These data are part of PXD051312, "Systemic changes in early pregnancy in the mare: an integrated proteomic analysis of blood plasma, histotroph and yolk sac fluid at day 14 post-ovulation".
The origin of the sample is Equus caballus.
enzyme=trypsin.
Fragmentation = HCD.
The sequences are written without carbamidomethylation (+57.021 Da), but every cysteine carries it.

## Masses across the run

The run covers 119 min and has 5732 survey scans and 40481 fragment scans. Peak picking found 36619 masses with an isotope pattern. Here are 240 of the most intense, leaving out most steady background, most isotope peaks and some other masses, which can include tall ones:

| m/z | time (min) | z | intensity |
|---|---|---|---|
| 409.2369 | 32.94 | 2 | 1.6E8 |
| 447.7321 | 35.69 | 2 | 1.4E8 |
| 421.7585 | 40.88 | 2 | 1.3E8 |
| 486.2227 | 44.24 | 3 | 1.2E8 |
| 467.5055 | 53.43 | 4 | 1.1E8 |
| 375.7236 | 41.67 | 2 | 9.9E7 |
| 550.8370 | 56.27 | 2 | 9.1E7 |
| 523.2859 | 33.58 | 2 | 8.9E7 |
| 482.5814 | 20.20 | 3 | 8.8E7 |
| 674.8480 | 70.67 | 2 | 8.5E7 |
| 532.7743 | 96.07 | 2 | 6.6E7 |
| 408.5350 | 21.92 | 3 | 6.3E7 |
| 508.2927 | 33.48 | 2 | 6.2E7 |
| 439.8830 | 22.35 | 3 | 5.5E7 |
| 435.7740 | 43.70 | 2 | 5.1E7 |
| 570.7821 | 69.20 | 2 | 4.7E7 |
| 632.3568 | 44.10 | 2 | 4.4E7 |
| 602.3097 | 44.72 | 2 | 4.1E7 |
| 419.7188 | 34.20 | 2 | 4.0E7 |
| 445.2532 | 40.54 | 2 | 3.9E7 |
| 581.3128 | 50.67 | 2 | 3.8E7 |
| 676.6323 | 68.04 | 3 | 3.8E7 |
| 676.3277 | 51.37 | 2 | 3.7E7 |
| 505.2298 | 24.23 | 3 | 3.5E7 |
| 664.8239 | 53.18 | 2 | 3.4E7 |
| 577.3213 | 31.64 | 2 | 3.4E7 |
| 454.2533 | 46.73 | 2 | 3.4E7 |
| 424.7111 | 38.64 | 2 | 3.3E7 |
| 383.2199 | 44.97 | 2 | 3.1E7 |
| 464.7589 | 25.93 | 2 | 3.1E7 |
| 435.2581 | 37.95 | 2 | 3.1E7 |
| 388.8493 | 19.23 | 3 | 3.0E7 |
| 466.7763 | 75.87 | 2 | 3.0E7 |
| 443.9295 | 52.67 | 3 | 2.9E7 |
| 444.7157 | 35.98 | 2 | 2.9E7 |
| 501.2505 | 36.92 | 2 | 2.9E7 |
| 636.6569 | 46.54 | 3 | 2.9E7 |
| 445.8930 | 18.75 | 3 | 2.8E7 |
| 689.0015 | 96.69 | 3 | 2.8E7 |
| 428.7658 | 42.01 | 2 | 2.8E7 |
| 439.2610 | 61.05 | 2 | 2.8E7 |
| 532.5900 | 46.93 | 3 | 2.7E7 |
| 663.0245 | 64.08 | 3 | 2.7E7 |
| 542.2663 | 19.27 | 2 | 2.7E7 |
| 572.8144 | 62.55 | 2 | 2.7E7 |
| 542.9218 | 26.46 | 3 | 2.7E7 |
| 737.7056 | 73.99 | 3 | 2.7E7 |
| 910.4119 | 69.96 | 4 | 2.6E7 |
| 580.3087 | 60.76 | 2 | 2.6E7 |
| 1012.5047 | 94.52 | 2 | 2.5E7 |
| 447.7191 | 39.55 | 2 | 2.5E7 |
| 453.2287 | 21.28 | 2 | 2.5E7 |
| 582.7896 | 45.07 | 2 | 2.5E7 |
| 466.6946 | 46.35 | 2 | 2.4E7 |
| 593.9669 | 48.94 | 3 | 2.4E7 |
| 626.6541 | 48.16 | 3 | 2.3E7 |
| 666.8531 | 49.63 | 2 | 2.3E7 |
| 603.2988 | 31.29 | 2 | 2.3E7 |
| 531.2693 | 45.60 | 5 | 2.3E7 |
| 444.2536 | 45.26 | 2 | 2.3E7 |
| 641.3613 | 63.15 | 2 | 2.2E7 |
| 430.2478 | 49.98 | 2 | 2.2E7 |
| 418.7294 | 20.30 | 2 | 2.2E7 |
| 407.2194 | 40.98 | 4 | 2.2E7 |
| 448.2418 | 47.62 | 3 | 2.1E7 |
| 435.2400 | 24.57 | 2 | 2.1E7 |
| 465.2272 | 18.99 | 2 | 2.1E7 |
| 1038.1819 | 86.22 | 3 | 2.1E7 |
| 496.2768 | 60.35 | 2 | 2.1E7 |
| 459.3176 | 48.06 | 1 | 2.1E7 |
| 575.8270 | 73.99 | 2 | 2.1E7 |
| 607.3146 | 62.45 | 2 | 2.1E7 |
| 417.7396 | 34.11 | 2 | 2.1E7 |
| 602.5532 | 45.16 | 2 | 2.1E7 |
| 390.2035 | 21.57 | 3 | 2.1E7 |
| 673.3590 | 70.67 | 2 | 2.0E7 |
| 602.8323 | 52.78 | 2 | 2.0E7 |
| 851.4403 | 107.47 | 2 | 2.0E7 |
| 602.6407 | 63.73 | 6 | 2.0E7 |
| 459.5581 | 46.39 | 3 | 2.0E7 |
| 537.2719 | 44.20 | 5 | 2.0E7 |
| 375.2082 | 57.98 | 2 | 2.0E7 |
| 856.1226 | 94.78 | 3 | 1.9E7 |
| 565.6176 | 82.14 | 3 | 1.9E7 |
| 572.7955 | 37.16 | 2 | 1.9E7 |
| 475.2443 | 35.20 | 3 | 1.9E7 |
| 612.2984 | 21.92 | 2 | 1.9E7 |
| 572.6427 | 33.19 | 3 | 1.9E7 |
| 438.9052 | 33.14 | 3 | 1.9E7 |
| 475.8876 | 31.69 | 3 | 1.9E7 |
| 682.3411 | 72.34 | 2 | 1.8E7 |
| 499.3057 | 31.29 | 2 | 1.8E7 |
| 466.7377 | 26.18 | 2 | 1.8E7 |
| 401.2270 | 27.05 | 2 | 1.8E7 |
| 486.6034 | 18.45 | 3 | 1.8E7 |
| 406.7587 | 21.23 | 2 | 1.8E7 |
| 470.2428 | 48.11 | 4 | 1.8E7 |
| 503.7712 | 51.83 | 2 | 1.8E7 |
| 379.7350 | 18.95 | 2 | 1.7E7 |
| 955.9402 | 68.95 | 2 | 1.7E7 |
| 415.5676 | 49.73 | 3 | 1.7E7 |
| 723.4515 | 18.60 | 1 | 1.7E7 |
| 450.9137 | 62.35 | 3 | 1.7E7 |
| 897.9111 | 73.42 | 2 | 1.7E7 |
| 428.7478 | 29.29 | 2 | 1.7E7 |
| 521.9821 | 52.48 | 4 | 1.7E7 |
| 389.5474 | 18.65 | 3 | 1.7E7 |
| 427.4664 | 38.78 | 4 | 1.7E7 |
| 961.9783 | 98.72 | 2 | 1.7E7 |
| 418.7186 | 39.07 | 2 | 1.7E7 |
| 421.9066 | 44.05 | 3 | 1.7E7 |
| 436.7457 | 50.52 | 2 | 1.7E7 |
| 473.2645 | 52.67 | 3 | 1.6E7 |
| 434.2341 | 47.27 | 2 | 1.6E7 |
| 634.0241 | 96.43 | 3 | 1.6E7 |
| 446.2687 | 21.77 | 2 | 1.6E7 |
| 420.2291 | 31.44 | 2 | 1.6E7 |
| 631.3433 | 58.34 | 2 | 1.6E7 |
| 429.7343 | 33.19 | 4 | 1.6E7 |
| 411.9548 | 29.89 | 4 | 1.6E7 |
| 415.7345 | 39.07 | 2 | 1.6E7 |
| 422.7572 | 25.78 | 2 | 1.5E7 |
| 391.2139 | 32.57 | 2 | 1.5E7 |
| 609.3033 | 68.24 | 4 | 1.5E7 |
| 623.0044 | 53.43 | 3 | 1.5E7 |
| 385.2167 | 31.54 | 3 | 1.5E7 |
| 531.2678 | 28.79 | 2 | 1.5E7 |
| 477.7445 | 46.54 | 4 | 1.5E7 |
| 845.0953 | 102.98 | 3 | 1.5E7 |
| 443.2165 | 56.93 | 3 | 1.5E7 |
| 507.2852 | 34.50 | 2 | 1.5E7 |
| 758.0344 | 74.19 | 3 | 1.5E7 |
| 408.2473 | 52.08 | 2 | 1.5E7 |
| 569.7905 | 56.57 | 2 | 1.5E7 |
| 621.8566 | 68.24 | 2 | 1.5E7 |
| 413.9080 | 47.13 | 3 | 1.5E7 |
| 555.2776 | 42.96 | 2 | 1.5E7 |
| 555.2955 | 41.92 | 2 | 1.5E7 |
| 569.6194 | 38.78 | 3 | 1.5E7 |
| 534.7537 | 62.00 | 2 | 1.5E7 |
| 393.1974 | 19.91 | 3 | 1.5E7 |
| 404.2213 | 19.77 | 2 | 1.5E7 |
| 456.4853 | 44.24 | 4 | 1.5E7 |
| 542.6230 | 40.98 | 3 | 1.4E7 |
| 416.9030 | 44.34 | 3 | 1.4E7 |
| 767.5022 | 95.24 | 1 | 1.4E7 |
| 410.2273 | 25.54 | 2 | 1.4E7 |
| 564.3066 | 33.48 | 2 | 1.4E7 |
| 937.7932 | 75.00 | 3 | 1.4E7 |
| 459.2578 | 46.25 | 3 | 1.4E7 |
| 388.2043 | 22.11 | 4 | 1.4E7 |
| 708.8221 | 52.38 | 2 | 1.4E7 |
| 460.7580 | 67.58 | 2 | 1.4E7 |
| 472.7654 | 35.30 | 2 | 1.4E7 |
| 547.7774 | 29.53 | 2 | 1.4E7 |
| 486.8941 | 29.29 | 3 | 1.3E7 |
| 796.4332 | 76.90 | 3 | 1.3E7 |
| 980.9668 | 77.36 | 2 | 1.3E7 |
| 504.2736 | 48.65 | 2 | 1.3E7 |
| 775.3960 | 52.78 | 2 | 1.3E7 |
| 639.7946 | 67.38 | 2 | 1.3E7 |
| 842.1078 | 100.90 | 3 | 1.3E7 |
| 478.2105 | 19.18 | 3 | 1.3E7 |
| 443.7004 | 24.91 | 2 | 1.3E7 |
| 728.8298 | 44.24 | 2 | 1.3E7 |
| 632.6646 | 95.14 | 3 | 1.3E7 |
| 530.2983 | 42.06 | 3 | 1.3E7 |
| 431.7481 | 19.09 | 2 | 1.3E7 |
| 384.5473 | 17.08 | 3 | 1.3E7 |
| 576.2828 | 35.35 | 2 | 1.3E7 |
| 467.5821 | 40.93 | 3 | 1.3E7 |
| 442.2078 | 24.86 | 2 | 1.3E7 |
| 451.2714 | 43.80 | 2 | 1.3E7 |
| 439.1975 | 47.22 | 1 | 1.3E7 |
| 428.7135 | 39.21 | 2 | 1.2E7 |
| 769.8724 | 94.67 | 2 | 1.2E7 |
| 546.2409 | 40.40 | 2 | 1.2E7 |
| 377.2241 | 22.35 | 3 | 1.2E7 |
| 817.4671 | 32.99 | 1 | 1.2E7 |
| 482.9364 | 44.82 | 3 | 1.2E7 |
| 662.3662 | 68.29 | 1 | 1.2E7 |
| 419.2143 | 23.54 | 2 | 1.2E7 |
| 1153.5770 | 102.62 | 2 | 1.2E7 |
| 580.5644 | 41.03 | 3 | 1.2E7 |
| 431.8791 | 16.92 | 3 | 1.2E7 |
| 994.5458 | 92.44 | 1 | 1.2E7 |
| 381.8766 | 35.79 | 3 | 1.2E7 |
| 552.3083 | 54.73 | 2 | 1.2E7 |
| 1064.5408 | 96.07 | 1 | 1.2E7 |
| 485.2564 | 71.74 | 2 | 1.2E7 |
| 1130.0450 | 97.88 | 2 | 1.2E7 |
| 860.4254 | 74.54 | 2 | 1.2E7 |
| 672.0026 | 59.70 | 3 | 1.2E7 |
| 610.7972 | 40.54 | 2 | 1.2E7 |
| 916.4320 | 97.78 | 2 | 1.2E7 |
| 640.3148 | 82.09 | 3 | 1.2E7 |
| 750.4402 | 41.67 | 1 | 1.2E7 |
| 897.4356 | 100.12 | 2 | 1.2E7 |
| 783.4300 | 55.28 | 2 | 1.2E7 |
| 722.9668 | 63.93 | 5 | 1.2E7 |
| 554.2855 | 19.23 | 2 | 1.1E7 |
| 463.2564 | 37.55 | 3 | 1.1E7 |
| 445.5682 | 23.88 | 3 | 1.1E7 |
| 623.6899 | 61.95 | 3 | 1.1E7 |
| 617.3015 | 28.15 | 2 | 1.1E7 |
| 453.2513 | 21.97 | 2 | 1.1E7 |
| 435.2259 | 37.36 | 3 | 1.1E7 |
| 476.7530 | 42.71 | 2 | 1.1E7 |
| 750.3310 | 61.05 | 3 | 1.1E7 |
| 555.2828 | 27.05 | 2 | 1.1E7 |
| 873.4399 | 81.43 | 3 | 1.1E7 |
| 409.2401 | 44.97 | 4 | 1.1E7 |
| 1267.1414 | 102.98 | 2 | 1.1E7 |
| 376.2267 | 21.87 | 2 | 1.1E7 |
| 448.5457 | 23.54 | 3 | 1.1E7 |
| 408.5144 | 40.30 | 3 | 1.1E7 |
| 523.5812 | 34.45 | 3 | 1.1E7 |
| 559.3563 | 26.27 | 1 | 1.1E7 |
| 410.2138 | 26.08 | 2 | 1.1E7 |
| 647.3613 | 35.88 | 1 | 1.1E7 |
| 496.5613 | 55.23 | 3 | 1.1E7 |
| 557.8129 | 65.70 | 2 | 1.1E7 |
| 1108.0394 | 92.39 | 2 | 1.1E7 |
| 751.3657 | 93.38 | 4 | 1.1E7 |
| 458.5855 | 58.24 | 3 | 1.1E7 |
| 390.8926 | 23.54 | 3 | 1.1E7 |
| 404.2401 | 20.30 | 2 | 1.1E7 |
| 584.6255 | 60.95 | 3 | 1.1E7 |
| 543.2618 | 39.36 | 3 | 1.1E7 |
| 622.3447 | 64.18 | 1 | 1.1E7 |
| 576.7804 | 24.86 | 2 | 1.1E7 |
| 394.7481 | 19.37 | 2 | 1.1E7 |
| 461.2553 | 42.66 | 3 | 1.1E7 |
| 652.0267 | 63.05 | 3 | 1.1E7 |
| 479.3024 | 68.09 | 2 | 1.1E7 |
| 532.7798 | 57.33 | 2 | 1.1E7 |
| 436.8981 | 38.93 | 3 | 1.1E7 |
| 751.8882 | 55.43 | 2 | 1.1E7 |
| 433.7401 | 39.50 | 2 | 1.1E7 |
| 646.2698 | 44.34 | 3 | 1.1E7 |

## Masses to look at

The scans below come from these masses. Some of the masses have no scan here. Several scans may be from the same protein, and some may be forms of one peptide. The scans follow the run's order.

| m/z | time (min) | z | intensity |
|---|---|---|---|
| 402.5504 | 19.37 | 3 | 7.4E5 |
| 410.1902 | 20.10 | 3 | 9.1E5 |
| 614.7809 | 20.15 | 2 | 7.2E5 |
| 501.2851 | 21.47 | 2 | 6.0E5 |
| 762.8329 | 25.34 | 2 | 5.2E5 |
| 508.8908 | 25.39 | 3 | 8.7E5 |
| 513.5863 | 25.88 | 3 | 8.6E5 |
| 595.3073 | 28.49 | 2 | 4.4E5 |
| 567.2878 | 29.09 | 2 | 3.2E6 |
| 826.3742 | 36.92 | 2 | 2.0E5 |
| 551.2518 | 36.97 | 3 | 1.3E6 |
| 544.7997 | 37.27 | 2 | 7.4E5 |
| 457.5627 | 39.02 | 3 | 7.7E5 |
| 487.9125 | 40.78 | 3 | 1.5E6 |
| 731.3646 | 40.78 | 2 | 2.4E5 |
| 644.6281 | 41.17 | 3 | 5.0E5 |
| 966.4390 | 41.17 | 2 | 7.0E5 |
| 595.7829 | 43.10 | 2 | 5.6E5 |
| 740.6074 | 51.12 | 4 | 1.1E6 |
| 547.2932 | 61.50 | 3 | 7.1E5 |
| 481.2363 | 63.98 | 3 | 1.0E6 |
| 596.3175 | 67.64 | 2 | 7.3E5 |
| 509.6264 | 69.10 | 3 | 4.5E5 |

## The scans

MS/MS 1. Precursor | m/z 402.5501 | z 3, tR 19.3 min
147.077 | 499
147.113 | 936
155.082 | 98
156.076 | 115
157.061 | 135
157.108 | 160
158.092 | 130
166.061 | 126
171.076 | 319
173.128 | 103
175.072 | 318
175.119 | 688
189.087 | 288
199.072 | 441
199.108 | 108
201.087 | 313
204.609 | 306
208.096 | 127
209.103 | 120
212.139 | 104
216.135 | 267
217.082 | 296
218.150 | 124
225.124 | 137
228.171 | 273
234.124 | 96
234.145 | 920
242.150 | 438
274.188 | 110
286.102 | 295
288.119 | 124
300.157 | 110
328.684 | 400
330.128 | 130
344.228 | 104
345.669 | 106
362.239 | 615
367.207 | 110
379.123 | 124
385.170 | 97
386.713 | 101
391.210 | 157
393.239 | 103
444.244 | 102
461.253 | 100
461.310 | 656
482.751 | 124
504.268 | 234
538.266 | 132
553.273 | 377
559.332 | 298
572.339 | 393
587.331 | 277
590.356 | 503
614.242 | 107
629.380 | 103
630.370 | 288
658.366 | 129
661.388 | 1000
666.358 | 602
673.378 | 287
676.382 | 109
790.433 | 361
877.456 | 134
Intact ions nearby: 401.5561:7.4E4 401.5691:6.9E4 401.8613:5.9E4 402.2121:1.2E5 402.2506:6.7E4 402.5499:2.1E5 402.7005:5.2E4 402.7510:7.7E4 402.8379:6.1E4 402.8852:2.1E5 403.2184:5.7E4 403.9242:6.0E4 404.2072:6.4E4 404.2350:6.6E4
Ions assigned:
147.113 y1 +K
234.145 y2 +S
362.239 y3 +K
461.310 y4 +V
590.356 y5 +E
661.388 y6 +A
790.433 y7 +E
877.456 y8 +S
482.751 y9^2+ +S
242.150 b2 +LQ
216.135 y2-H2O
344.228 y3-H2O
572.339 y5-H2O
386.713 y7-H2O^2+
538.266 y10-NH3^2+
225.124 b2-NH3
147.077 int SS-CO
157.061 int SS-H2O
175.072 int SS
189.087 int SE-CO
199.072 int SE-H2O
201.087 int EA
217.082 int SE
228.171 int VK
288.119 int SEA
300.157 int AEV
330.128 int EAE
444.244 int EVKS
Top hit: LQSSEAEVKSK
Match probability: 0.99
Runners-up: none in contention
Source protein: Ribosome-binding protein 1 (RRBP1, F7D6P8)

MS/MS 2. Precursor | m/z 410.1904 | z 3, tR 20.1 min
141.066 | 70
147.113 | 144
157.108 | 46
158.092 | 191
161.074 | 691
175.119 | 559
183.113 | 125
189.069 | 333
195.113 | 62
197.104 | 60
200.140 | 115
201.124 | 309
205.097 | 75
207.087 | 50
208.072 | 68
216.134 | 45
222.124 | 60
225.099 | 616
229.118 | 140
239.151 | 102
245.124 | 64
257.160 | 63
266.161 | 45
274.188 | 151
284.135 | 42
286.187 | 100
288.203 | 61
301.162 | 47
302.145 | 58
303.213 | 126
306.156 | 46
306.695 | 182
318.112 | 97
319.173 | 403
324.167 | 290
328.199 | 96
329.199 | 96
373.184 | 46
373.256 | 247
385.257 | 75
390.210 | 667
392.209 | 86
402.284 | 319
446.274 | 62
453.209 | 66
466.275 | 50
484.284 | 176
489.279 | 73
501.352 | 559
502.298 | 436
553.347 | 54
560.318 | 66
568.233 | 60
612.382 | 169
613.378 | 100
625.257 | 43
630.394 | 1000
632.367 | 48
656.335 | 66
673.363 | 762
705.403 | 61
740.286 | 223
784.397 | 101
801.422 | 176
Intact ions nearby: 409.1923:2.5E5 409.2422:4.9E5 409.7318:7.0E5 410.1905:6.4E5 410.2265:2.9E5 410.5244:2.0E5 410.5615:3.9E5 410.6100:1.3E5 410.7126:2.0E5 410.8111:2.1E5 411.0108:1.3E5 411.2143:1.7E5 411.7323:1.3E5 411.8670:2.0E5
Ions assigned:
175.119 y1 +R
319.173 y3 +GS
390.210 y4 +A
489.279 y5 +V
225.099 b2 +SH
324.167 b3 +V
453.209 b4 +E
568.233 b5 +D
625.257 b6 +G
740.286 b7 +D
157.108 y1-H2O
158.092 y1-NH3
245.124 y2-NH3
301.162 y3-H2O
302.145 y3-NH3
373.184 y4-NH3
207.087 b2-H2O
306.156 b3-H2O
197.104 a2
Top hit: SHVEDGDVAGSR
Match probability: 0.99
Runners-up: none in contention
Source protein: Ribosome-binding protein 1 (RRBP1, F7D6P8)

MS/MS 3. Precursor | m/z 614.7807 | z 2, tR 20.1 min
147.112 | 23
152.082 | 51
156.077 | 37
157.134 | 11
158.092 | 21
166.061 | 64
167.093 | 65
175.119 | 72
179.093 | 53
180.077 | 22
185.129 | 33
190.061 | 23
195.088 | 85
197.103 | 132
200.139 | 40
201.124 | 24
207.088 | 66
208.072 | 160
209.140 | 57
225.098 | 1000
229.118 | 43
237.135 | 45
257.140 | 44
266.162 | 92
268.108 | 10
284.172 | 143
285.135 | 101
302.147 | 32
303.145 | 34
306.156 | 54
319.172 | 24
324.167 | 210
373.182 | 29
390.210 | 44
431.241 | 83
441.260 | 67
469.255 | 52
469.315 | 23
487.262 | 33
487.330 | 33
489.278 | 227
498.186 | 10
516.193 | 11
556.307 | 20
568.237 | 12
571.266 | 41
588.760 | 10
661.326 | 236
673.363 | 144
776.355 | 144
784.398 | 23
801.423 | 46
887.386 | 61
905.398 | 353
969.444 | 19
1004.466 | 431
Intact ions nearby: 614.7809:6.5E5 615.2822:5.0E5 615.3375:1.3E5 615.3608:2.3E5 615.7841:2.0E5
Same neutral mass as scan 2, at another charge and at about the same time. The peaks in common include that scan's b2, b3, b5, y1, y3, y4 and y5.
Ions assigned:
175.119 y1 +R
319.172 y3 +GS
390.210 y4 +A
489.278 y5 +V
661.326 y7 +GD
776.355 y8 +D
905.398 y9 +E
1004.466 y10 +V
571.266 y11^2+ +H
225.098 b2 +SH
324.167 b3 +V
568.237 b5 +ED
158.092 y1-NH3
302.147 y3-NH3
373.182 y4-NH3
887.386 y9-H2O
207.088 b2-H2O
306.156 b3-H2O
197.103 a2
201.124 int VE-CO
209.140 int HV-CO
229.118 int VE
237.135 int HV
Top hit: SHVEDGDVAGSR
Match probability: 0.99
Runners-up: none in contention
Source protein: Ribosome-binding protein 1 (RRBP1, F7D6P8)

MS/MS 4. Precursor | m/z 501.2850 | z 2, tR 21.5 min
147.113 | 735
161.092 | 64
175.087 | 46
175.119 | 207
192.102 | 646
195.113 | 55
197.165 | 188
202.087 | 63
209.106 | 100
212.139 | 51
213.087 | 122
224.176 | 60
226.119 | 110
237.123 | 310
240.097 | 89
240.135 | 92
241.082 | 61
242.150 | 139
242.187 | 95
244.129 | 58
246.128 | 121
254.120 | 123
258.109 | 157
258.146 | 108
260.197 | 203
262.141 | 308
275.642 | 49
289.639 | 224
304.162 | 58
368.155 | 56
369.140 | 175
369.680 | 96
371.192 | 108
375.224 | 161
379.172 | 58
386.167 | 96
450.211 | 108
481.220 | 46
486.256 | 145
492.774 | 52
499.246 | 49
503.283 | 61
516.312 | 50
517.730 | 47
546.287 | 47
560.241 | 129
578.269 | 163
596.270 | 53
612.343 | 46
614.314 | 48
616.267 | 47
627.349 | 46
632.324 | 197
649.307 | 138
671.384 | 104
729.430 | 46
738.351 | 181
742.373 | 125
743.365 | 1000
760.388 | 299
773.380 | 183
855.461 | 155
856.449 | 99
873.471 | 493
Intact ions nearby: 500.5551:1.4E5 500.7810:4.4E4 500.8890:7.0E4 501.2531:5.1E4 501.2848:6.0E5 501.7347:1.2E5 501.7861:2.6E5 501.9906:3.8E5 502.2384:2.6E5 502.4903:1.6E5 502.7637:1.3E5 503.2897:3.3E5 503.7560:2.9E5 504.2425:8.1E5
Ions assigned:
147.113 y1 +K
262.141 y2 +D
375.224 y3 +L
503.283 y4 +Q
632.324 y5 +E
760.388 y6 +Q
873.471 y7 +L
242.187 b2 +KL
627.349 b5 +QEQ
855.461 b7 +LD
244.129 y2-H2O
486.256 y4-NH3
614.314 y5-H2O
742.373 y6-H2O
743.365 y6-NH3
856.449 y7-NH3
224.176 b2-H2O
492.774 prec-NH3^2+
240.097 int QE-H2O
242.150 int LQ
258.109 int QE
368.155 int QEQ-H2O
371.192 int LQE
386.167 int QEQ
Top hit: KLQEQLDK
Match probability: 0.99
Runners-up: none in contention
Source protein: Ribosome-binding protein 1 (RRBP1, F7D6P8)

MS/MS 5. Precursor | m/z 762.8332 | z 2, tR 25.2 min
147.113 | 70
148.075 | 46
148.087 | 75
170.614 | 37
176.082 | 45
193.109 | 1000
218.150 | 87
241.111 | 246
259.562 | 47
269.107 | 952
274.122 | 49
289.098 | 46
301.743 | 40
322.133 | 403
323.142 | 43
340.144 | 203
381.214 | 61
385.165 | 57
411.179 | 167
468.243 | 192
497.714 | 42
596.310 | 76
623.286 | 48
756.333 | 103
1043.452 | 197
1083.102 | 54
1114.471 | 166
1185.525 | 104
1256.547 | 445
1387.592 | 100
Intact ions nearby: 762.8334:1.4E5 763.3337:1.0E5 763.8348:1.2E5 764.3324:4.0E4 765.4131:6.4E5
Ions assigned:
147.113 y1 +K
218.150 y2 +A
381.214 y3 +Y
468.243 y4 +S
596.310 y5 +Q
756.333 y6 +C
1043.452 y9 +SAE
1114.471 y10 +A
1185.525 y11 +A
1256.547 y12 +A
1387.592 y13 +M
269.107 b2 +HM
340.144 b3 +A
411.179 b4 +A
385.165 b8^2+
322.133 b3-H2O
241.111 a2
274.122 int MAA
289.098 int CQ
Top hit: HMAAASAECQSYAK
Match probability: 0.99
Runners-up: none in contention
Source protein: Ribosome-binding protein 1 (RRBP1, F7D6P8)

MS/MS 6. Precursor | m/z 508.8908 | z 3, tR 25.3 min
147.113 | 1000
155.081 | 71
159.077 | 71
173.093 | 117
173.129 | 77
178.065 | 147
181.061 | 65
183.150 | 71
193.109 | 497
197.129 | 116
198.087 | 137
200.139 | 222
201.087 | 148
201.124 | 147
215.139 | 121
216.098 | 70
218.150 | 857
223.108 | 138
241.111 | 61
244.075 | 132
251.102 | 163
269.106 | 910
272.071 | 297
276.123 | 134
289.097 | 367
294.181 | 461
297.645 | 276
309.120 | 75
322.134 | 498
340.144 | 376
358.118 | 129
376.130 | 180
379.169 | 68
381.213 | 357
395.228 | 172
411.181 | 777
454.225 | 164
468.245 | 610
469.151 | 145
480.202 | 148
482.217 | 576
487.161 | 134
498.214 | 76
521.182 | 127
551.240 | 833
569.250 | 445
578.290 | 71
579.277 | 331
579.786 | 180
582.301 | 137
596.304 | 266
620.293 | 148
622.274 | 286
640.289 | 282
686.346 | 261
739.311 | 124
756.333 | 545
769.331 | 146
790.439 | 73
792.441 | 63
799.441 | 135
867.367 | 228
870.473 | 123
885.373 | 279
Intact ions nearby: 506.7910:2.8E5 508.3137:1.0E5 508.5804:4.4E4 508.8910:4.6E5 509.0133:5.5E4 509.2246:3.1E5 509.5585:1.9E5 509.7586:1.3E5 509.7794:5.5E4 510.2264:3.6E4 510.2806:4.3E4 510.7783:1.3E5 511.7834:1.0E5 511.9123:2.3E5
Same neutral mass as scan 5, at another charge and at about the same time. The peaks in common include scan 5's b3, b4, y1, y2, y3, y4, y5 and y6.
Ions assigned:
147.113 y1 +K
218.150 y2 +A
381.213 y3 +Y
468.245 y4 +S
596.304 y5 +Q
756.333 y6 +C
885.373 y7 +E
269.106 b2 +HM
340.144 b3 +A
411.181 b4 +A
482.217 b5 +A
569.250 b6 +S
640.289 b7 +A
769.331 b8 +E
200.139 y2-H2O
201.124 y2-NH3
578.290 y5-H2O
579.277 y5-NH3
739.311 y6-NH3
867.367 y7-H2O
322.134 b3-H2O
551.240 b6-H2O
276.123 b6-H2O^2+
622.274 b7-H2O
241.111 a2
454.225 a5
159.077 int AS
173.093 int AE-CO
198.087 int QS-H2O
201.087 int AE
216.098 int QS
223.108 int SY-CO
251.102 int SY
289.097 int CQ
358.118 int CQS-H2O
376.130 int CQS
Top hit: HMAAASAECQSYAK
Match probability: 0.99
Runners-up: none in contention
Source protein: Ribosome-binding protein 1 (RRBP1, F7D6P8)

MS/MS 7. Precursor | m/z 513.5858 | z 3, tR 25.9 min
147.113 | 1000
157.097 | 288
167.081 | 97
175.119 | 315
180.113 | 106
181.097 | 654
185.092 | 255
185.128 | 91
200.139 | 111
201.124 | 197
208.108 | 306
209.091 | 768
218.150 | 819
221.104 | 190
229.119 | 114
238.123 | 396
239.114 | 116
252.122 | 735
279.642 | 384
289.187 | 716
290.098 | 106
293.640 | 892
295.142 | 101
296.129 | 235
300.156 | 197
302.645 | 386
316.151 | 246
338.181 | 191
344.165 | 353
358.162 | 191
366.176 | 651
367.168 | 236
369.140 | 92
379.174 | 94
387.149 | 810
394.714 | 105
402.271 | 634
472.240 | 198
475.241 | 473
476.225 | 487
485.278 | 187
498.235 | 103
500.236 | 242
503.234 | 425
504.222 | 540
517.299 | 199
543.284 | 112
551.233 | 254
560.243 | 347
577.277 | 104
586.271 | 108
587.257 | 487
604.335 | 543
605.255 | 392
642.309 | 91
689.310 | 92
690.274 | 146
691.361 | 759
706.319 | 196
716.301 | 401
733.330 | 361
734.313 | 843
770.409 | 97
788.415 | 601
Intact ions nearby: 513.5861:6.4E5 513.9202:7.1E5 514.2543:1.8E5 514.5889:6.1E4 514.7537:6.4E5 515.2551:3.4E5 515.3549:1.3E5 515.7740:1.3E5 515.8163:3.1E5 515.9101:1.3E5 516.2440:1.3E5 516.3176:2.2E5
Ions assigned:
147.113 y1 +K
218.150 y2 +A
289.187 y3 +A
402.271 y4 +L
517.299 y5 +D
604.335 y6 +S
691.361 y7 +S
788.415 y8 +P
394.714 y8^2+
200.139 y2-H2O
201.124 y2-NH3
770.409 y8-H2O
208.108 b2-H2O
209.091 b2-NH3
295.142 b3-H2O
366.176 b4-H2O
503.234 b5-H2O
504.222 b5-NH3
252.122 b5-H2O^2+
302.645 b6-H2O^2+
733.330 b7-H2O
734.313 b7-NH3
560.243 b11-H2O^2+
157.097 int PS-CO
167.081 int PS-H2O
185.092 int PS
185.128 int LA
221.104 int HT-H2O
229.119 int DL
239.114 int HT
290.098 int SSD
300.156 int DLA
316.151 int SDL
387.149 int PSSD
500.236 int PSSDL
Top hit: QPSAHTEPSSDLAAK
Match probability: 0.99
Runners-up: none in contention
Source protein: Ribosome-binding protein 1 (RRBP1, F7D6P8)

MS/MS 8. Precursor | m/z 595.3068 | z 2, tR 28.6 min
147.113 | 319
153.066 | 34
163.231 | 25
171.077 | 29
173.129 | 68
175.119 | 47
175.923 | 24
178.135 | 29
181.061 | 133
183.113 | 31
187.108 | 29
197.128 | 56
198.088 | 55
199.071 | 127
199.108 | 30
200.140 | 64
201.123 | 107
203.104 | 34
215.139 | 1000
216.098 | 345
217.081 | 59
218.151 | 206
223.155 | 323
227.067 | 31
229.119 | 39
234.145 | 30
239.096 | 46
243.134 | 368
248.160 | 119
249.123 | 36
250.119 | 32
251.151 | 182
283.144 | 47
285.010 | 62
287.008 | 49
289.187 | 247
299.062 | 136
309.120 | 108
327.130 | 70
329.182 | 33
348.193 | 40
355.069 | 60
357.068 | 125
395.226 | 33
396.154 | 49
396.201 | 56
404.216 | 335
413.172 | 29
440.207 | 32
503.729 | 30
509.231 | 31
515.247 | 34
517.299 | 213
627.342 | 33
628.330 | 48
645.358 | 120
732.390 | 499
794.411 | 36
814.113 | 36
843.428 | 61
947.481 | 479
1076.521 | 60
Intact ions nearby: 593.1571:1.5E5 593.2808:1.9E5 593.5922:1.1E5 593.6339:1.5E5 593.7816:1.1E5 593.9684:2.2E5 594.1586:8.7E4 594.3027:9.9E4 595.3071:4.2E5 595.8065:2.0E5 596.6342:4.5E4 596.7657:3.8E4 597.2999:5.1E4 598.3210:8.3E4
Ions assigned:
147.113 y1 +K
218.151 y2 +A
289.187 y3 +A
404.216 y4 +D
517.299 y5 +L
645.358 y6 +Q
732.390 y7 +S
947.481 y9 +SQ
1076.521 y10 +E
243.134 b2 +LE
200.140 y2-H2O
201.123 y2-NH3
627.342 y6-H2O
628.330 y6-NH3
843.428 y8-NH3
215.139 a2
198.088 int SQ-H2O
199.071 int ES-H2O
216.098 int SQ
217.081 int ES
229.119 int LD
329.182 int SQL
Top hit: LESQSQLDAAK
Match probability: 0.99
Runners-up: none in contention
Source protein: Ribosome-binding protein 1 (RRBP1, F7D6P8)

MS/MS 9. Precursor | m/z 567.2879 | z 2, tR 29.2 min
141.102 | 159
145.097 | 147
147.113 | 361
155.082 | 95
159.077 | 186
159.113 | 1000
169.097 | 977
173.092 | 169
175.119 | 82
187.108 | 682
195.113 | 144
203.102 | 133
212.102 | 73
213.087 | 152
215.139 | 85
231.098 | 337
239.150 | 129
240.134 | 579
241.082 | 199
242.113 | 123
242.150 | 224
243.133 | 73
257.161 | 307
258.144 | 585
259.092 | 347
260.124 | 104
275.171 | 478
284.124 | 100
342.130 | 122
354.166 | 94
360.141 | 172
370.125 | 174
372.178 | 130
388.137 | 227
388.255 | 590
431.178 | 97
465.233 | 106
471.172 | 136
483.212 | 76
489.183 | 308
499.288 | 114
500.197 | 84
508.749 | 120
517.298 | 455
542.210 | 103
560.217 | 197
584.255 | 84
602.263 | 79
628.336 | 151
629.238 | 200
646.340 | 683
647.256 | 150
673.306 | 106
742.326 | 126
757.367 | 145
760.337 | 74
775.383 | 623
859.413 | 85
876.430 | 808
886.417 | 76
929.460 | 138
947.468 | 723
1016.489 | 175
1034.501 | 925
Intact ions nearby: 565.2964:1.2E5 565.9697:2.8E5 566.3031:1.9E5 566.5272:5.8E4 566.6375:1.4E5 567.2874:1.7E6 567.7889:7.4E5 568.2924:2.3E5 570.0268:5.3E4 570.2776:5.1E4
Ions assigned:
147.113 y1 +K
275.171 y2 +Q
388.255 y3 +L
517.298 y4 +E
646.340 y5 +E
775.383 y6 +E
876.430 y7 +T
947.468 y8 +A
1034.501 y9 +S
187.108 b2 +VS
258.144 b3 +A
257.161 y2-H2O
499.288 y4-H2O
628.336 y5-H2O
757.367 y6-H2O
929.460 y8-H2O
465.233 y8-H2O^2+
1016.489 y9-H2O
508.749 y9-H2O^2+
169.097 b2-H2O
240.134 b3-H2O
159.113 a2
145.097 int AT-CO
155.082 int AT-H2O
159.077 int SA
173.092 int AT
203.102 int TE-CO
213.087 int TE-H2O
215.139 int EL-CO
231.098 int TE
241.082 int EE-H2O
242.113 int SAT-H2O
242.150 int LQ
243.133 int EL
259.092 int EE
260.124 int SAT
342.130 int TEE-H2O
354.166 int EEL-H2O
360.141 int TEE
370.125 int EEE-H2O
372.178 int EEL
388.137 int EEE
431.178 int ATEE
489.183 int TEEE
Top hit: VSATEEELQK
Match probability: 0.99
Runners-up: none in contention
Source protein: Ribosome-binding protein 1 (RRBP1, F7D6P8)

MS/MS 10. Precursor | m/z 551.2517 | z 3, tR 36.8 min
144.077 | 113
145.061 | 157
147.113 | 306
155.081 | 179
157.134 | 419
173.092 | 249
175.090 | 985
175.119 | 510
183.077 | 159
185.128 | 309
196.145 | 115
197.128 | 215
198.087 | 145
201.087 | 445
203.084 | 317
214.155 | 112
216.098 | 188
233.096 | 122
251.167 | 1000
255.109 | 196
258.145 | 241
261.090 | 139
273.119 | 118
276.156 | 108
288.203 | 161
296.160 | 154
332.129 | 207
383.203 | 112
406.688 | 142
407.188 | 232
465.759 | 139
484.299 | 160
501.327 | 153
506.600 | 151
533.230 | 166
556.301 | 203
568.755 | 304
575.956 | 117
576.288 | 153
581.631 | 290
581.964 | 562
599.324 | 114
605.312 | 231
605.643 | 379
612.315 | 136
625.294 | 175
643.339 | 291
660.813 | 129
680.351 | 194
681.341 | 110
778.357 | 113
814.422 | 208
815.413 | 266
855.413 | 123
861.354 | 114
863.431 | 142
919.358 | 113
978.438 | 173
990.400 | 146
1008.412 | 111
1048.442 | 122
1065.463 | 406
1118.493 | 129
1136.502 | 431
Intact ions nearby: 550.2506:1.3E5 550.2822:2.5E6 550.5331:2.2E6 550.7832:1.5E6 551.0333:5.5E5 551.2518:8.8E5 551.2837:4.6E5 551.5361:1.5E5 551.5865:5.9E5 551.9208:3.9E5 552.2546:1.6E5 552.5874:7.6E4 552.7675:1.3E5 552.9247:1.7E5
Ions assigned:
147.113 y1 +K
276.156 y2 +E
778.357 y6
978.438 y8 +AE
1065.463 y9 +S
533.230 y9^2+
1136.502 y10 +A
568.755 y10^2+
625.294 y11^2+ +L
660.813 y12^2+ +A
203.084 b2 +AM
332.129 b3 +E
258.145 y2-H2O
1048.442 y9-NH3
1118.493 y10-H2O
175.090 a2
Top hit: AMEALASAERGCEEK
Match probability: 0.99
Runners-up: none in contention
Source protein: Ribosome-binding protein 1 (RRBP1, F7D6P8)

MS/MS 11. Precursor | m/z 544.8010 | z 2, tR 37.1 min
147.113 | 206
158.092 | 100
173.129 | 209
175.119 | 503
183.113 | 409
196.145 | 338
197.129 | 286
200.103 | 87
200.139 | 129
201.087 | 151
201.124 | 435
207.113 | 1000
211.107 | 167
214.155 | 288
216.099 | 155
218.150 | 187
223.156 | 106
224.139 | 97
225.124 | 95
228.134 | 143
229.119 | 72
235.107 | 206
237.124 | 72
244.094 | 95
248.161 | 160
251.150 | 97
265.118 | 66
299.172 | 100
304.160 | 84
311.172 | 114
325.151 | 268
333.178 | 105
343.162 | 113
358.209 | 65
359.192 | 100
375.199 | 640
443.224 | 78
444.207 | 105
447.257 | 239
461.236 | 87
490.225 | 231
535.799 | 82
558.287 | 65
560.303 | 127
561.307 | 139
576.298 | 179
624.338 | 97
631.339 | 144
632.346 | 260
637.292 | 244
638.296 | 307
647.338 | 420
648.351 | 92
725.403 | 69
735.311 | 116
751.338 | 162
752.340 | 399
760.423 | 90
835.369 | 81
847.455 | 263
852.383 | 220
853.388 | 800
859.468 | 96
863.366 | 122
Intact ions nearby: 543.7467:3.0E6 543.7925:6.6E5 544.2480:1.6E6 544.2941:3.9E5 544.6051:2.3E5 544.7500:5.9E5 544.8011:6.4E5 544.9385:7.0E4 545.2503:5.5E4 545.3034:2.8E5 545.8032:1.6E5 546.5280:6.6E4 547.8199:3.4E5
Ions assigned:
147.113 y1 +K
248.161 y2 +T
447.257 y4 +AQ
576.298 y5 +E
647.338 y6 +A
760.423 y7 +L
847.455 y8 +S
358.209 y3-H2O
359.192 y3-NH3
558.287 y5-H2O
224.139 b2-H2O
225.124 b2-NH3
311.172 b3-H2O
624.338 b6-H2O
214.155 a2
535.799 prec-H2O^2+
Top hit: QLSLAEAQTK
Match probability: 0.99
Runners-up: none in contention
Source protein: Ribosome-binding protein 1 (RRBP1, F7D6P8)
Further peaks fit a co-eluting peptide: EVNLAVQDAK (2+, m/z 543.79): y2 218.150, b2 229.119, y3 333.178, b3 343.162, y4 461.236, y5 560.303, y6 631.339

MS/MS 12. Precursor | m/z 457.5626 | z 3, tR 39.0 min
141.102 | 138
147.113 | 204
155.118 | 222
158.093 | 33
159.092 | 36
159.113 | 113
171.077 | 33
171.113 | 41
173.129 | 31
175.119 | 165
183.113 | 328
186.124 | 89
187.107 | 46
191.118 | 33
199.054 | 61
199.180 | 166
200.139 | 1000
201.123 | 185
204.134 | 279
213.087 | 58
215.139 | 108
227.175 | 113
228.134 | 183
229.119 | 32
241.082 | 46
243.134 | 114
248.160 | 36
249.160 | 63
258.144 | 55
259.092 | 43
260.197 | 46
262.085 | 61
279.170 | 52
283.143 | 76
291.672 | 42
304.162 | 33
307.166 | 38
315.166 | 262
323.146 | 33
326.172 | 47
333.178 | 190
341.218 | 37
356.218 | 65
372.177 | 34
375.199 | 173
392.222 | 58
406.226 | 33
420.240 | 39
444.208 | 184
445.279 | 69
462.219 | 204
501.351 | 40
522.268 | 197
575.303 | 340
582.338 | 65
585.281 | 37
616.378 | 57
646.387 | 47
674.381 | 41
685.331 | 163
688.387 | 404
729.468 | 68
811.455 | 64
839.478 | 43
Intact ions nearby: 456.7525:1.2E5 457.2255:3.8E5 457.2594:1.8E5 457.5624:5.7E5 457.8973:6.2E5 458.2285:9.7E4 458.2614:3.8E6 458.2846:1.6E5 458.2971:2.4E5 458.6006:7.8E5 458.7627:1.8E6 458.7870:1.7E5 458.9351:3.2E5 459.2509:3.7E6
Ions assigned:
147.113 y1 +K
260.197 y2 +L
445.279 y4 +GQ
582.338 y5 +H
291.672 y5^2+
839.478 y8 +SGL
420.240 y8^2+
262.085 a2
Top hit: CEELSGLHGQLK
Match probability: 0.90
Runners-up: none in contention
Source protein: Ribosome-binding protein 1 (RRBP1, F7D6P8)

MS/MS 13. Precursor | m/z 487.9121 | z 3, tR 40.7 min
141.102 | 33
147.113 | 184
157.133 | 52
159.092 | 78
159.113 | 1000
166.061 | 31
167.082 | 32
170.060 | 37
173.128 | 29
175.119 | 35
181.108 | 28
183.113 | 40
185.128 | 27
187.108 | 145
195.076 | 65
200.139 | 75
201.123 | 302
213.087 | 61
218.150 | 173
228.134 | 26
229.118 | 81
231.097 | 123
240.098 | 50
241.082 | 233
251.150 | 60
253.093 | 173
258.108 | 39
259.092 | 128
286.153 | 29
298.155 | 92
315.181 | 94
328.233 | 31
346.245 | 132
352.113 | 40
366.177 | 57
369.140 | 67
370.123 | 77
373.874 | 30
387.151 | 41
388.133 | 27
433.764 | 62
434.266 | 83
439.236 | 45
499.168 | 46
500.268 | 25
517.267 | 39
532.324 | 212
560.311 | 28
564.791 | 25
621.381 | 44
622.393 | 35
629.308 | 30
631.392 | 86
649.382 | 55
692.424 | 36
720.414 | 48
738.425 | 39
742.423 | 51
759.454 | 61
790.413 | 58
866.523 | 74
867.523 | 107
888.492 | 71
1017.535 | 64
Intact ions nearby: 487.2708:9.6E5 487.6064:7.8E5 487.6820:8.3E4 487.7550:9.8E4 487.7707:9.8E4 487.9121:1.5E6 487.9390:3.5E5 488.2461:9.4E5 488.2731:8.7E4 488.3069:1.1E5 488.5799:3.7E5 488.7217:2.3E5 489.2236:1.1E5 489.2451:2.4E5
Ions assigned:
147.113 y1 +K
218.150 y2 +A
346.245 y3 +K
532.324 y4 +W
631.392 y5 +V
759.454 y6 +Q
888.492 y7 +E
1017.535 y8 +E
187.108 b2 +SV
200.139 y2-H2O
201.123 y2-NH3
328.233 y3-H2O
742.423 y6-NH3
500.268 y8-H2O^2+
564.791 y9-H2O^2+
629.308 y10-H2O^2+
159.113 a2
228.134 int QV
229.118 int VE
231.097 int EE-CO
240.098 int EQ-H2O
241.082 int EE-H2O
258.108 int EQ
259.092 int EE
286.153 int VW
315.181 int WK
369.140 int EEQ-H2O
370.123 int EEE-H2O
387.151 int EEQ
388.133 int EEE
159.092 imm(W)
Top hit: SVEEEEQVWKAK
Match probability: 0.99
Runners-up: none in contention
Source protein: Ribosome-binding protein 1 (RRBP1, F7D6P8)

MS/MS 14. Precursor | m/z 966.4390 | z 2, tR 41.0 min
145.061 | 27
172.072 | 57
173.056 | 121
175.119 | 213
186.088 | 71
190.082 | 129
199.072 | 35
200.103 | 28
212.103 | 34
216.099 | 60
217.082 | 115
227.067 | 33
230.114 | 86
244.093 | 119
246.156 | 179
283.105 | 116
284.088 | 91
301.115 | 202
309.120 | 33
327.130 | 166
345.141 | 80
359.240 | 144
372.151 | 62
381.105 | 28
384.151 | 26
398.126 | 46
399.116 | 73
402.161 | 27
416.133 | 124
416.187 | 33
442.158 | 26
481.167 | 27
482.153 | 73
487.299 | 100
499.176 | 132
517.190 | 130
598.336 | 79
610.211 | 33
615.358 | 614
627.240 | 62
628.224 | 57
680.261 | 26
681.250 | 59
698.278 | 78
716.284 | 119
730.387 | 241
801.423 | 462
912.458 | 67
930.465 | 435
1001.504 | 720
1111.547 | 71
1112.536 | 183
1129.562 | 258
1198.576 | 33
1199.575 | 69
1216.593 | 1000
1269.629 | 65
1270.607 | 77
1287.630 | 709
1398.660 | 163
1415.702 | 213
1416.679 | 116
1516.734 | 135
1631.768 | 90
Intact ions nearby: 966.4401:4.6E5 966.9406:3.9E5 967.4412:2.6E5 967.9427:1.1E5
Ions assigned:
175.119 y1 +R
246.156 y2 +A
359.240 y3 +L
487.299 y4 +Q
615.358 y5 +Q
730.387 y6 +D
801.423 y7 +A
930.465 y8 +E
1001.504 y9 +A
1129.562 y10 +Q
1216.593 y11 +S
1287.630 y12 +A
1415.702 y13 +Q
1516.734 y14 +T
1631.768 y15 +D
173.056 b2 +DG
301.115 b3 +Q
517.190 b5 +DT
716.284 b7 +QA
598.336 y5-NH3
912.458 y8-H2O
1111.547 y10-H2O
1112.536 y10-NH3
1198.576 y11-H2O
1199.575 y11-NH3
1269.629 y12-H2O
1270.607 y12-NH3
1398.660 y13-NH3
283.105 b3-H2O
284.088 b3-NH3
398.126 b4-H2O
399.116 b4-NH3
499.176 b5-H2O
627.240 b6-H2O
628.224 b6-NH3
698.278 b7-H2O
145.061 a2
186.088 int GQ
199.072 int DT-H2O
200.103 int QA
212.103 int TQ-H2O
216.099 int SQ
217.082 int DT
230.114 int TQ
244.093 int QD
327.130 int QDT-H2O
345.141 int QDT
372.151 int DQQ
402.161 int GQDT
Top hit: DGQDTQASQAEADQQLAR
Match probability: 0.99
Runners-up: none in contention
Source protein: Ribosome-binding protein 1 (RRBP1, F7D6P8)

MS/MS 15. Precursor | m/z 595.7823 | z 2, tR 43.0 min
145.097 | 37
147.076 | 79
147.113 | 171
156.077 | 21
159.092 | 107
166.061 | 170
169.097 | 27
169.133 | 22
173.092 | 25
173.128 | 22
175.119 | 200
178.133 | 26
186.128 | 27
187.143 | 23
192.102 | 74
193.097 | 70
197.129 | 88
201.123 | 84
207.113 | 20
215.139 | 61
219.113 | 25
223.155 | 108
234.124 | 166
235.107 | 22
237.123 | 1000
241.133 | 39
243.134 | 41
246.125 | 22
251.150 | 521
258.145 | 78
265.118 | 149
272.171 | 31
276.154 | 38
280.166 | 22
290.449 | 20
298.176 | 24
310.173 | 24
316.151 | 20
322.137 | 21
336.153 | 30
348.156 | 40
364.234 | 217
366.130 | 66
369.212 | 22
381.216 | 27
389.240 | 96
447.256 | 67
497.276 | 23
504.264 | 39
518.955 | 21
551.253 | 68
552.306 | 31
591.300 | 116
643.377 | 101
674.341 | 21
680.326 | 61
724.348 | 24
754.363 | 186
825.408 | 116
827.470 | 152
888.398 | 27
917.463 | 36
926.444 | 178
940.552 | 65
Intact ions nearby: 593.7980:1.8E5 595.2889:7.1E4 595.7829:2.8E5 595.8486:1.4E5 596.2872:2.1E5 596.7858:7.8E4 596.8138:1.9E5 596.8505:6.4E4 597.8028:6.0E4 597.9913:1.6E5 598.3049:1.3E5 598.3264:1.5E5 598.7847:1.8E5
Ions assigned:
147.113 y1 +K
276.154 y2 +E
389.240 y3 +L
504.264 y4 +D
591.300 y5 +S
754.363 y6 +Y
825.408 y7 +A
926.444 y8 +T
265.118 b2 +TY
258.145 y2-H2O
348.156 b3-H2O
237.123 a2
316.151 int SDL
322.137 int AYS
336.153 int YTA
366.130 int YSD
Top hit: TYTAYSDLEK
Match probability: 0.99
Runners-up: none in contention
Source protein: Tyrosine--tRNA ligase (YARS1, F6S9J8)

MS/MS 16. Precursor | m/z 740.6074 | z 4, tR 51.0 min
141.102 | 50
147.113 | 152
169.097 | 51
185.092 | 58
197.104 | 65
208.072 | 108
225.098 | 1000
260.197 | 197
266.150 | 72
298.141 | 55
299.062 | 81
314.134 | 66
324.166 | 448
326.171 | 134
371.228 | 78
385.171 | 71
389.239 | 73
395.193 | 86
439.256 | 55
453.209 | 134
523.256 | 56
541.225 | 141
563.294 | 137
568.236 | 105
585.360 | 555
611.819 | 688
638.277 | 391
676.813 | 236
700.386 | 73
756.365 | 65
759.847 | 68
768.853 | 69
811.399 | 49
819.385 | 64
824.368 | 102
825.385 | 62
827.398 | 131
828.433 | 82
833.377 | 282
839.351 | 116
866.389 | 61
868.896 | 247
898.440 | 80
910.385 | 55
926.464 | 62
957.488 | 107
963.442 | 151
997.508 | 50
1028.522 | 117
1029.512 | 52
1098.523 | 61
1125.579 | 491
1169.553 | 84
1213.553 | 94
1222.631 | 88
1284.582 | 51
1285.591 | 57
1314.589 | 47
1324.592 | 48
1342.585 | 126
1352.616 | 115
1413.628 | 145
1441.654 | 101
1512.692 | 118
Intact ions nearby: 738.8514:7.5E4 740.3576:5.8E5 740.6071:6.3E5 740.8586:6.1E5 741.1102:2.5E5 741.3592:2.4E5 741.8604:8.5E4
Ions assigned:
147.113 y1 +K
260.197 y2 +L
389.239 y3 +E
585.360 y5 +PV
700.386 y6 +D
957.488 y8 +EQ
1028.522 y9 +A
1125.579 y10 +P
563.294 y10^2+
1222.631 y11 +P
611.819 y11^2+
225.098 b2 +SH
324.166 b3 +V
453.209 b4 +E
568.236 b5 +D
839.351 b8 +GDV
910.385 b9 +A
1352.616 b14
676.813 b14^2+
768.853 b16^2+ +PS
833.377 b17^2+ +E
868.896 b18^2+ +A
824.368 b25^3+
1285.591 b26^2+ +V
371.228 y3-H2O
759.847 b16-H2O^2+
197.104 a2
141.102 int AP-CO
169.097 int AP
185.092 int PS
266.150 int APP
298.141 int EAP
314.134 int PSE
326.171 int PVE
385.171 int APSE
395.193 int EAPP
439.256 int PVEL
541.225 int PAEQD
638.277 int PPAEQD
Top hit: SHVEDGDVAGSRAAPSEAPPAEQDPVELK selected as M+1
Match probability: 0.99
Runners-up: none in contention
Source protein: Ribosome-binding protein 1 (RRBP1, F7D6P8)

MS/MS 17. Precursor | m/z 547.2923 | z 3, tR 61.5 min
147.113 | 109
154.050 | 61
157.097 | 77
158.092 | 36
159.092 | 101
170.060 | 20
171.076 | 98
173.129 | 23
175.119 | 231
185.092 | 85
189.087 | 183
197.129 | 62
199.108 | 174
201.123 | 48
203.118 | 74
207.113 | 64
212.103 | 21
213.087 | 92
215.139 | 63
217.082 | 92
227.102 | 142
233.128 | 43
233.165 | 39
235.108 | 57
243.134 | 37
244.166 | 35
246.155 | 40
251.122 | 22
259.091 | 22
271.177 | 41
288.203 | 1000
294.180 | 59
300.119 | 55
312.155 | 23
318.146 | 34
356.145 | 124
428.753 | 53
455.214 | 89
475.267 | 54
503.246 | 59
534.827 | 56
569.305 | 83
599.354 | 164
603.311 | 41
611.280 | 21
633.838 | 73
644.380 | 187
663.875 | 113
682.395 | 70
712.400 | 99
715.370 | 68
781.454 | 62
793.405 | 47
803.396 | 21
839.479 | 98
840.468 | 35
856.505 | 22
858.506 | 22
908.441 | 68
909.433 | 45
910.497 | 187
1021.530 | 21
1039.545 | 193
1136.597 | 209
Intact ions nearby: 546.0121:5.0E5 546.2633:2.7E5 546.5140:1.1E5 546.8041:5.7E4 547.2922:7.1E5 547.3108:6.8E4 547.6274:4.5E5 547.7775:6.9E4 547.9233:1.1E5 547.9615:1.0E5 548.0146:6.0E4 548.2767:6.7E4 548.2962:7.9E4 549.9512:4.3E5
Ions assigned:
175.119 y1 +R
288.203 y2 +I
856.505 y7
428.753 y7^2+
534.827 y9^2+ +VI
599.354 y10^2+ +E
663.875 y11^2+ +E
712.400 y12^2+ +P
475.267 y12^3+
217.082 b2 +SE
158.092 y1-NH3
271.177 y2-NH3
839.479 y7-NH3
189.087 a2
356.145 int EPE
455.214 int PEEV
569.305 int PSRLD
Top hit: SEPEEVIPSRLDIR
Match probability: 0.99
Runners-up: none in contention
Source protein: Tyrosine--tRNA ligase (YARS1, F6S9J8)

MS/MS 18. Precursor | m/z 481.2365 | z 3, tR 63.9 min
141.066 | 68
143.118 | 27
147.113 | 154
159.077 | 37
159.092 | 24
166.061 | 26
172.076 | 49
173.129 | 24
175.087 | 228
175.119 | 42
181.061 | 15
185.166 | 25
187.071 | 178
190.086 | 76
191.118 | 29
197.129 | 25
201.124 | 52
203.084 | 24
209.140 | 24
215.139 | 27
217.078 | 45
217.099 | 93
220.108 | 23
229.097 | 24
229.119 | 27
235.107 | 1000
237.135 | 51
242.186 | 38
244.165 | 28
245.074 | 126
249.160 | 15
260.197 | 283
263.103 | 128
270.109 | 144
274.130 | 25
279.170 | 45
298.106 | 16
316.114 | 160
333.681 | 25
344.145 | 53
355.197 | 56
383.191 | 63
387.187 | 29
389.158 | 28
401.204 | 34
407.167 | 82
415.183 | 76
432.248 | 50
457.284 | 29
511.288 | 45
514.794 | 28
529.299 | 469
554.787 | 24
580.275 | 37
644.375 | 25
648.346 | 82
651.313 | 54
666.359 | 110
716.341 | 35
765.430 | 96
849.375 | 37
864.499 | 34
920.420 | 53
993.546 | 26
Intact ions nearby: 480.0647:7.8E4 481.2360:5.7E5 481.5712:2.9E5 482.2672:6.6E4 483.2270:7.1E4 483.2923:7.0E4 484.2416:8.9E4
Ions assigned:
147.113 y1 +K
260.197 y2 +L
432.248 y4 +GD
529.299 y5 +P
666.359 y6 +H
333.681 y6^2+
765.430 y7 +V
864.499 y8 +V
993.546 y9 +E
554.787 y10^2+ +D
263.103 b2 +DF
242.186 y2-H2O
511.288 y5-H2O
648.346 y6-H2O
235.107 a2
159.077 int AD-CO
187.071 int AD
201.124 int EV-CO
209.140 int VH-CO
229.119 int EV
237.135 int VH
270.109 int PGD
298.106 int ADE-H2O
316.114 int ADE
344.145 int DEV
383.191 int PGDL
407.167 int HPGD
415.183 int ADEV
Top hit: DFADEVVHPGDLK
Match probability: 0.99
Runners-up: none in contention
Source protein: Tyrosine--tRNA ligase (YARS1, F6S9J8)

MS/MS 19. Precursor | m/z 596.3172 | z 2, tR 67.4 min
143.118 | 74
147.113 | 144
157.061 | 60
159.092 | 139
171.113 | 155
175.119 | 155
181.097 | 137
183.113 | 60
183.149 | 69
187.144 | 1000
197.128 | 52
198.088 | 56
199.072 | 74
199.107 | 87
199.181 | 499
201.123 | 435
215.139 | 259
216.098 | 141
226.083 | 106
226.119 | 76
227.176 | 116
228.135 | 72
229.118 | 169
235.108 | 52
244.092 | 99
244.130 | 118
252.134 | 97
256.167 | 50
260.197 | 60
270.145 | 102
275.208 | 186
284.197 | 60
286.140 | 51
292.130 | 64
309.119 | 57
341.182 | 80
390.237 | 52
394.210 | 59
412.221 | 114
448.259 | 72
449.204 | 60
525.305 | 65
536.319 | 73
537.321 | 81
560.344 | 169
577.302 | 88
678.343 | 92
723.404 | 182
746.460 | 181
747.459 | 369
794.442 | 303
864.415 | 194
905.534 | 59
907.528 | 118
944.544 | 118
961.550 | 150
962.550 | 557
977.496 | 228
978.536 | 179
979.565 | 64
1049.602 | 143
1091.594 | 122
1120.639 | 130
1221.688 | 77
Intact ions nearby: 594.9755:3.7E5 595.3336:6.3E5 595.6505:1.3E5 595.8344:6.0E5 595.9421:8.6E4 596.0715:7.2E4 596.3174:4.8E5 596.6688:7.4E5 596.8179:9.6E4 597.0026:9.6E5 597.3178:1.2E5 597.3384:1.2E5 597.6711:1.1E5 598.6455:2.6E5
Ions assigned:
147.113 y1 +K
260.197 y2 +L
448.259 y4 +GM
577.302 y5 +E
678.343 y6 +T
864.415 y8 +GE
977.496 y9 +L
215.139 b2 +TI
197.128 b2-H2O
187.144 a2
284.197 int ILG
Top hit: TILGETEGMLK
Match probability: 0.95
Runners-up: none in contention
Source protein: Ribosome-binding protein 1 (RRBP1, F7D6P8)
Further peaks fit a co-eluting peptide: VEGGTPLFTLR (2+, m/z 595.33): y1 175.119, b2 229.118, b3 286.140, y4 536.319, y6 746.460, y9 961.550

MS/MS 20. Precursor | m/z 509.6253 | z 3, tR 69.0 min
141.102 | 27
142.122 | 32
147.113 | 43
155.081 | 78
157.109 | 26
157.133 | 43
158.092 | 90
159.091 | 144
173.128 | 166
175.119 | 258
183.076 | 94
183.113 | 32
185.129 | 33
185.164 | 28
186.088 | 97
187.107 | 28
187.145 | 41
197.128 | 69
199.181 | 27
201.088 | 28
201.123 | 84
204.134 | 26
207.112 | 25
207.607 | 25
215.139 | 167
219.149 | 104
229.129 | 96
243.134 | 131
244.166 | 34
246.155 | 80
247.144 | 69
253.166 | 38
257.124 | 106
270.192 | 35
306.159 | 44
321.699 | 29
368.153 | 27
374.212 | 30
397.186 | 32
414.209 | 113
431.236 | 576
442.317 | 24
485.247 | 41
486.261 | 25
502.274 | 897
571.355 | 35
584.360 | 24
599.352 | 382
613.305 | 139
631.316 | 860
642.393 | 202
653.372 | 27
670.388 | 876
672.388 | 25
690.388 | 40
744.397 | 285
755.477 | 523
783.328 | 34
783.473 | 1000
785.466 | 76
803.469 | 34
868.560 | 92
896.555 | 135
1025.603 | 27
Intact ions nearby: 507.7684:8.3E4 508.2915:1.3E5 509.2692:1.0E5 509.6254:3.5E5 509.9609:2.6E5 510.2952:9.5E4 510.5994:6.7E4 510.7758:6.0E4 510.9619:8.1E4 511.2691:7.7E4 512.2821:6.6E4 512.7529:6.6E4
Ions assigned:
175.119 y1 +R
246.155 y2 +A
374.212 y3 +Q
431.236 y4 +G
502.274 y5 +A
631.316 y6 +E
744.397 y7 +L
270.192 b2 +IR
599.352 b5 +SIE
670.388 b6 +A
783.473 b7 +L
896.555 b8 +L
1025.603 b9 +E
157.109 y1-H2O
158.092 y1-NH3
229.129 y2-NH3
414.209 y4-NH3
207.607 y4-NH3^2+
485.247 y5-NH3
613.305 y6-H2O
253.166 b2-NH3
571.355 a5
642.393 a6
755.477 a7
868.560 a8
157.133 int AL-CO
173.128 int SI-CO
183.076 int EA-H2O
183.113 int SI-H2O
185.129 int AL
186.088 int GQ
201.088 int EA
201.123 int SI
215.139 int IE-CO
243.134 int IE
257.124 int AGQ
Top hit: IRSIEALLEAGQAR
Match probability: 0.99
Runners-up: none in contention
Source protein: Ribosome-binding protein 1 (RRBP1, F7D6P8)

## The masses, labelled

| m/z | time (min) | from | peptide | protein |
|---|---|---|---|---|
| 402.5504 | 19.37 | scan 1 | LQSSEAEVKSK | RRBP1 |
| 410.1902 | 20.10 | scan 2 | SHVEDGDVAGSR | RRBP1 |
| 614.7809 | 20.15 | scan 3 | SHVEDGDVAGSR | RRBP1 |
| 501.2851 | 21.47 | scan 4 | KLQEQLDK | RRBP1 |
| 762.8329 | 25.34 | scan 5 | HMAAASAECQSYAK | RRBP1 |
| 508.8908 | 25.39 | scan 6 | HMAAASAECQSYAK | RRBP1 |
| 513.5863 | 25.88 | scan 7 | QPSAHTEPSSDLAAK | RRBP1 |
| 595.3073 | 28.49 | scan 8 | LESQSQLDAAK | RRBP1 |
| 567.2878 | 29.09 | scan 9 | VSATEEELQK | RRBP1 |
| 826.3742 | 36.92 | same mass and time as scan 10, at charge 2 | AMEALASAERGCEEK | RRBP1 |
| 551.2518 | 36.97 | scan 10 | AMEALASAERGCEEK | RRBP1 |
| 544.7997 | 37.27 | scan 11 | QLSLAEAQTK | RRBP1 |
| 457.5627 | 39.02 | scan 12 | CEELSGLHGQLK | RRBP1 |
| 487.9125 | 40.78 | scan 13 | SVEEEEQVWKAK | RRBP1 |
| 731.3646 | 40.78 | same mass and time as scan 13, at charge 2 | SVEEEEQVWKAK | RRBP1 |
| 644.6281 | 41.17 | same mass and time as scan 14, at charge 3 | DGQDTQASQAEADQQLAR | RRBP1 |
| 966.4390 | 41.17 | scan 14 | DGQDTQASQAEADQQLAR | RRBP1 |
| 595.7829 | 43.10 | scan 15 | TYTAYSDLEK | YARS1 |
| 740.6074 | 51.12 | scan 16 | SHVEDGDVAGSRAAPSEAPPAEQDPVELK selected as M+1 | RRBP1 |
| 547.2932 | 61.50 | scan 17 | SEPEEVIPSRLDIR | YARS1 |
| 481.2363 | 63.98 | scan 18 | DFADEVVHPGDLK | YARS1 |
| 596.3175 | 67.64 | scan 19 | TILGETEGMLK | RRBP1 |
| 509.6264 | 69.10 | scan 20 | IRSIEALLEAGQAR | RRBP1 |

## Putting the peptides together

- Scans 1, 2, 3, 4, 5, 6, 7, 8, 9, 10, 11, 12, 13, 14, 16, 19 and 20: 15 peptides of Ribosome-binding protein 1 (RRBP1, F7D6P8). These scans cover residues 943-965, 978-1009, 1048-1062, 1076-1085, 1120-1134, 1154-1164, 1169-1190, 1229-1242, 1252-1262, 1284-1312 and 1378-1385 of its 1511 residues.
- Scans 15, 17 and 18: 3 peptides of Tyrosine--tRNA ligase (YARS1, F6S9J8). These scans cover residues 534-556 and 604-617 of its 774 residues.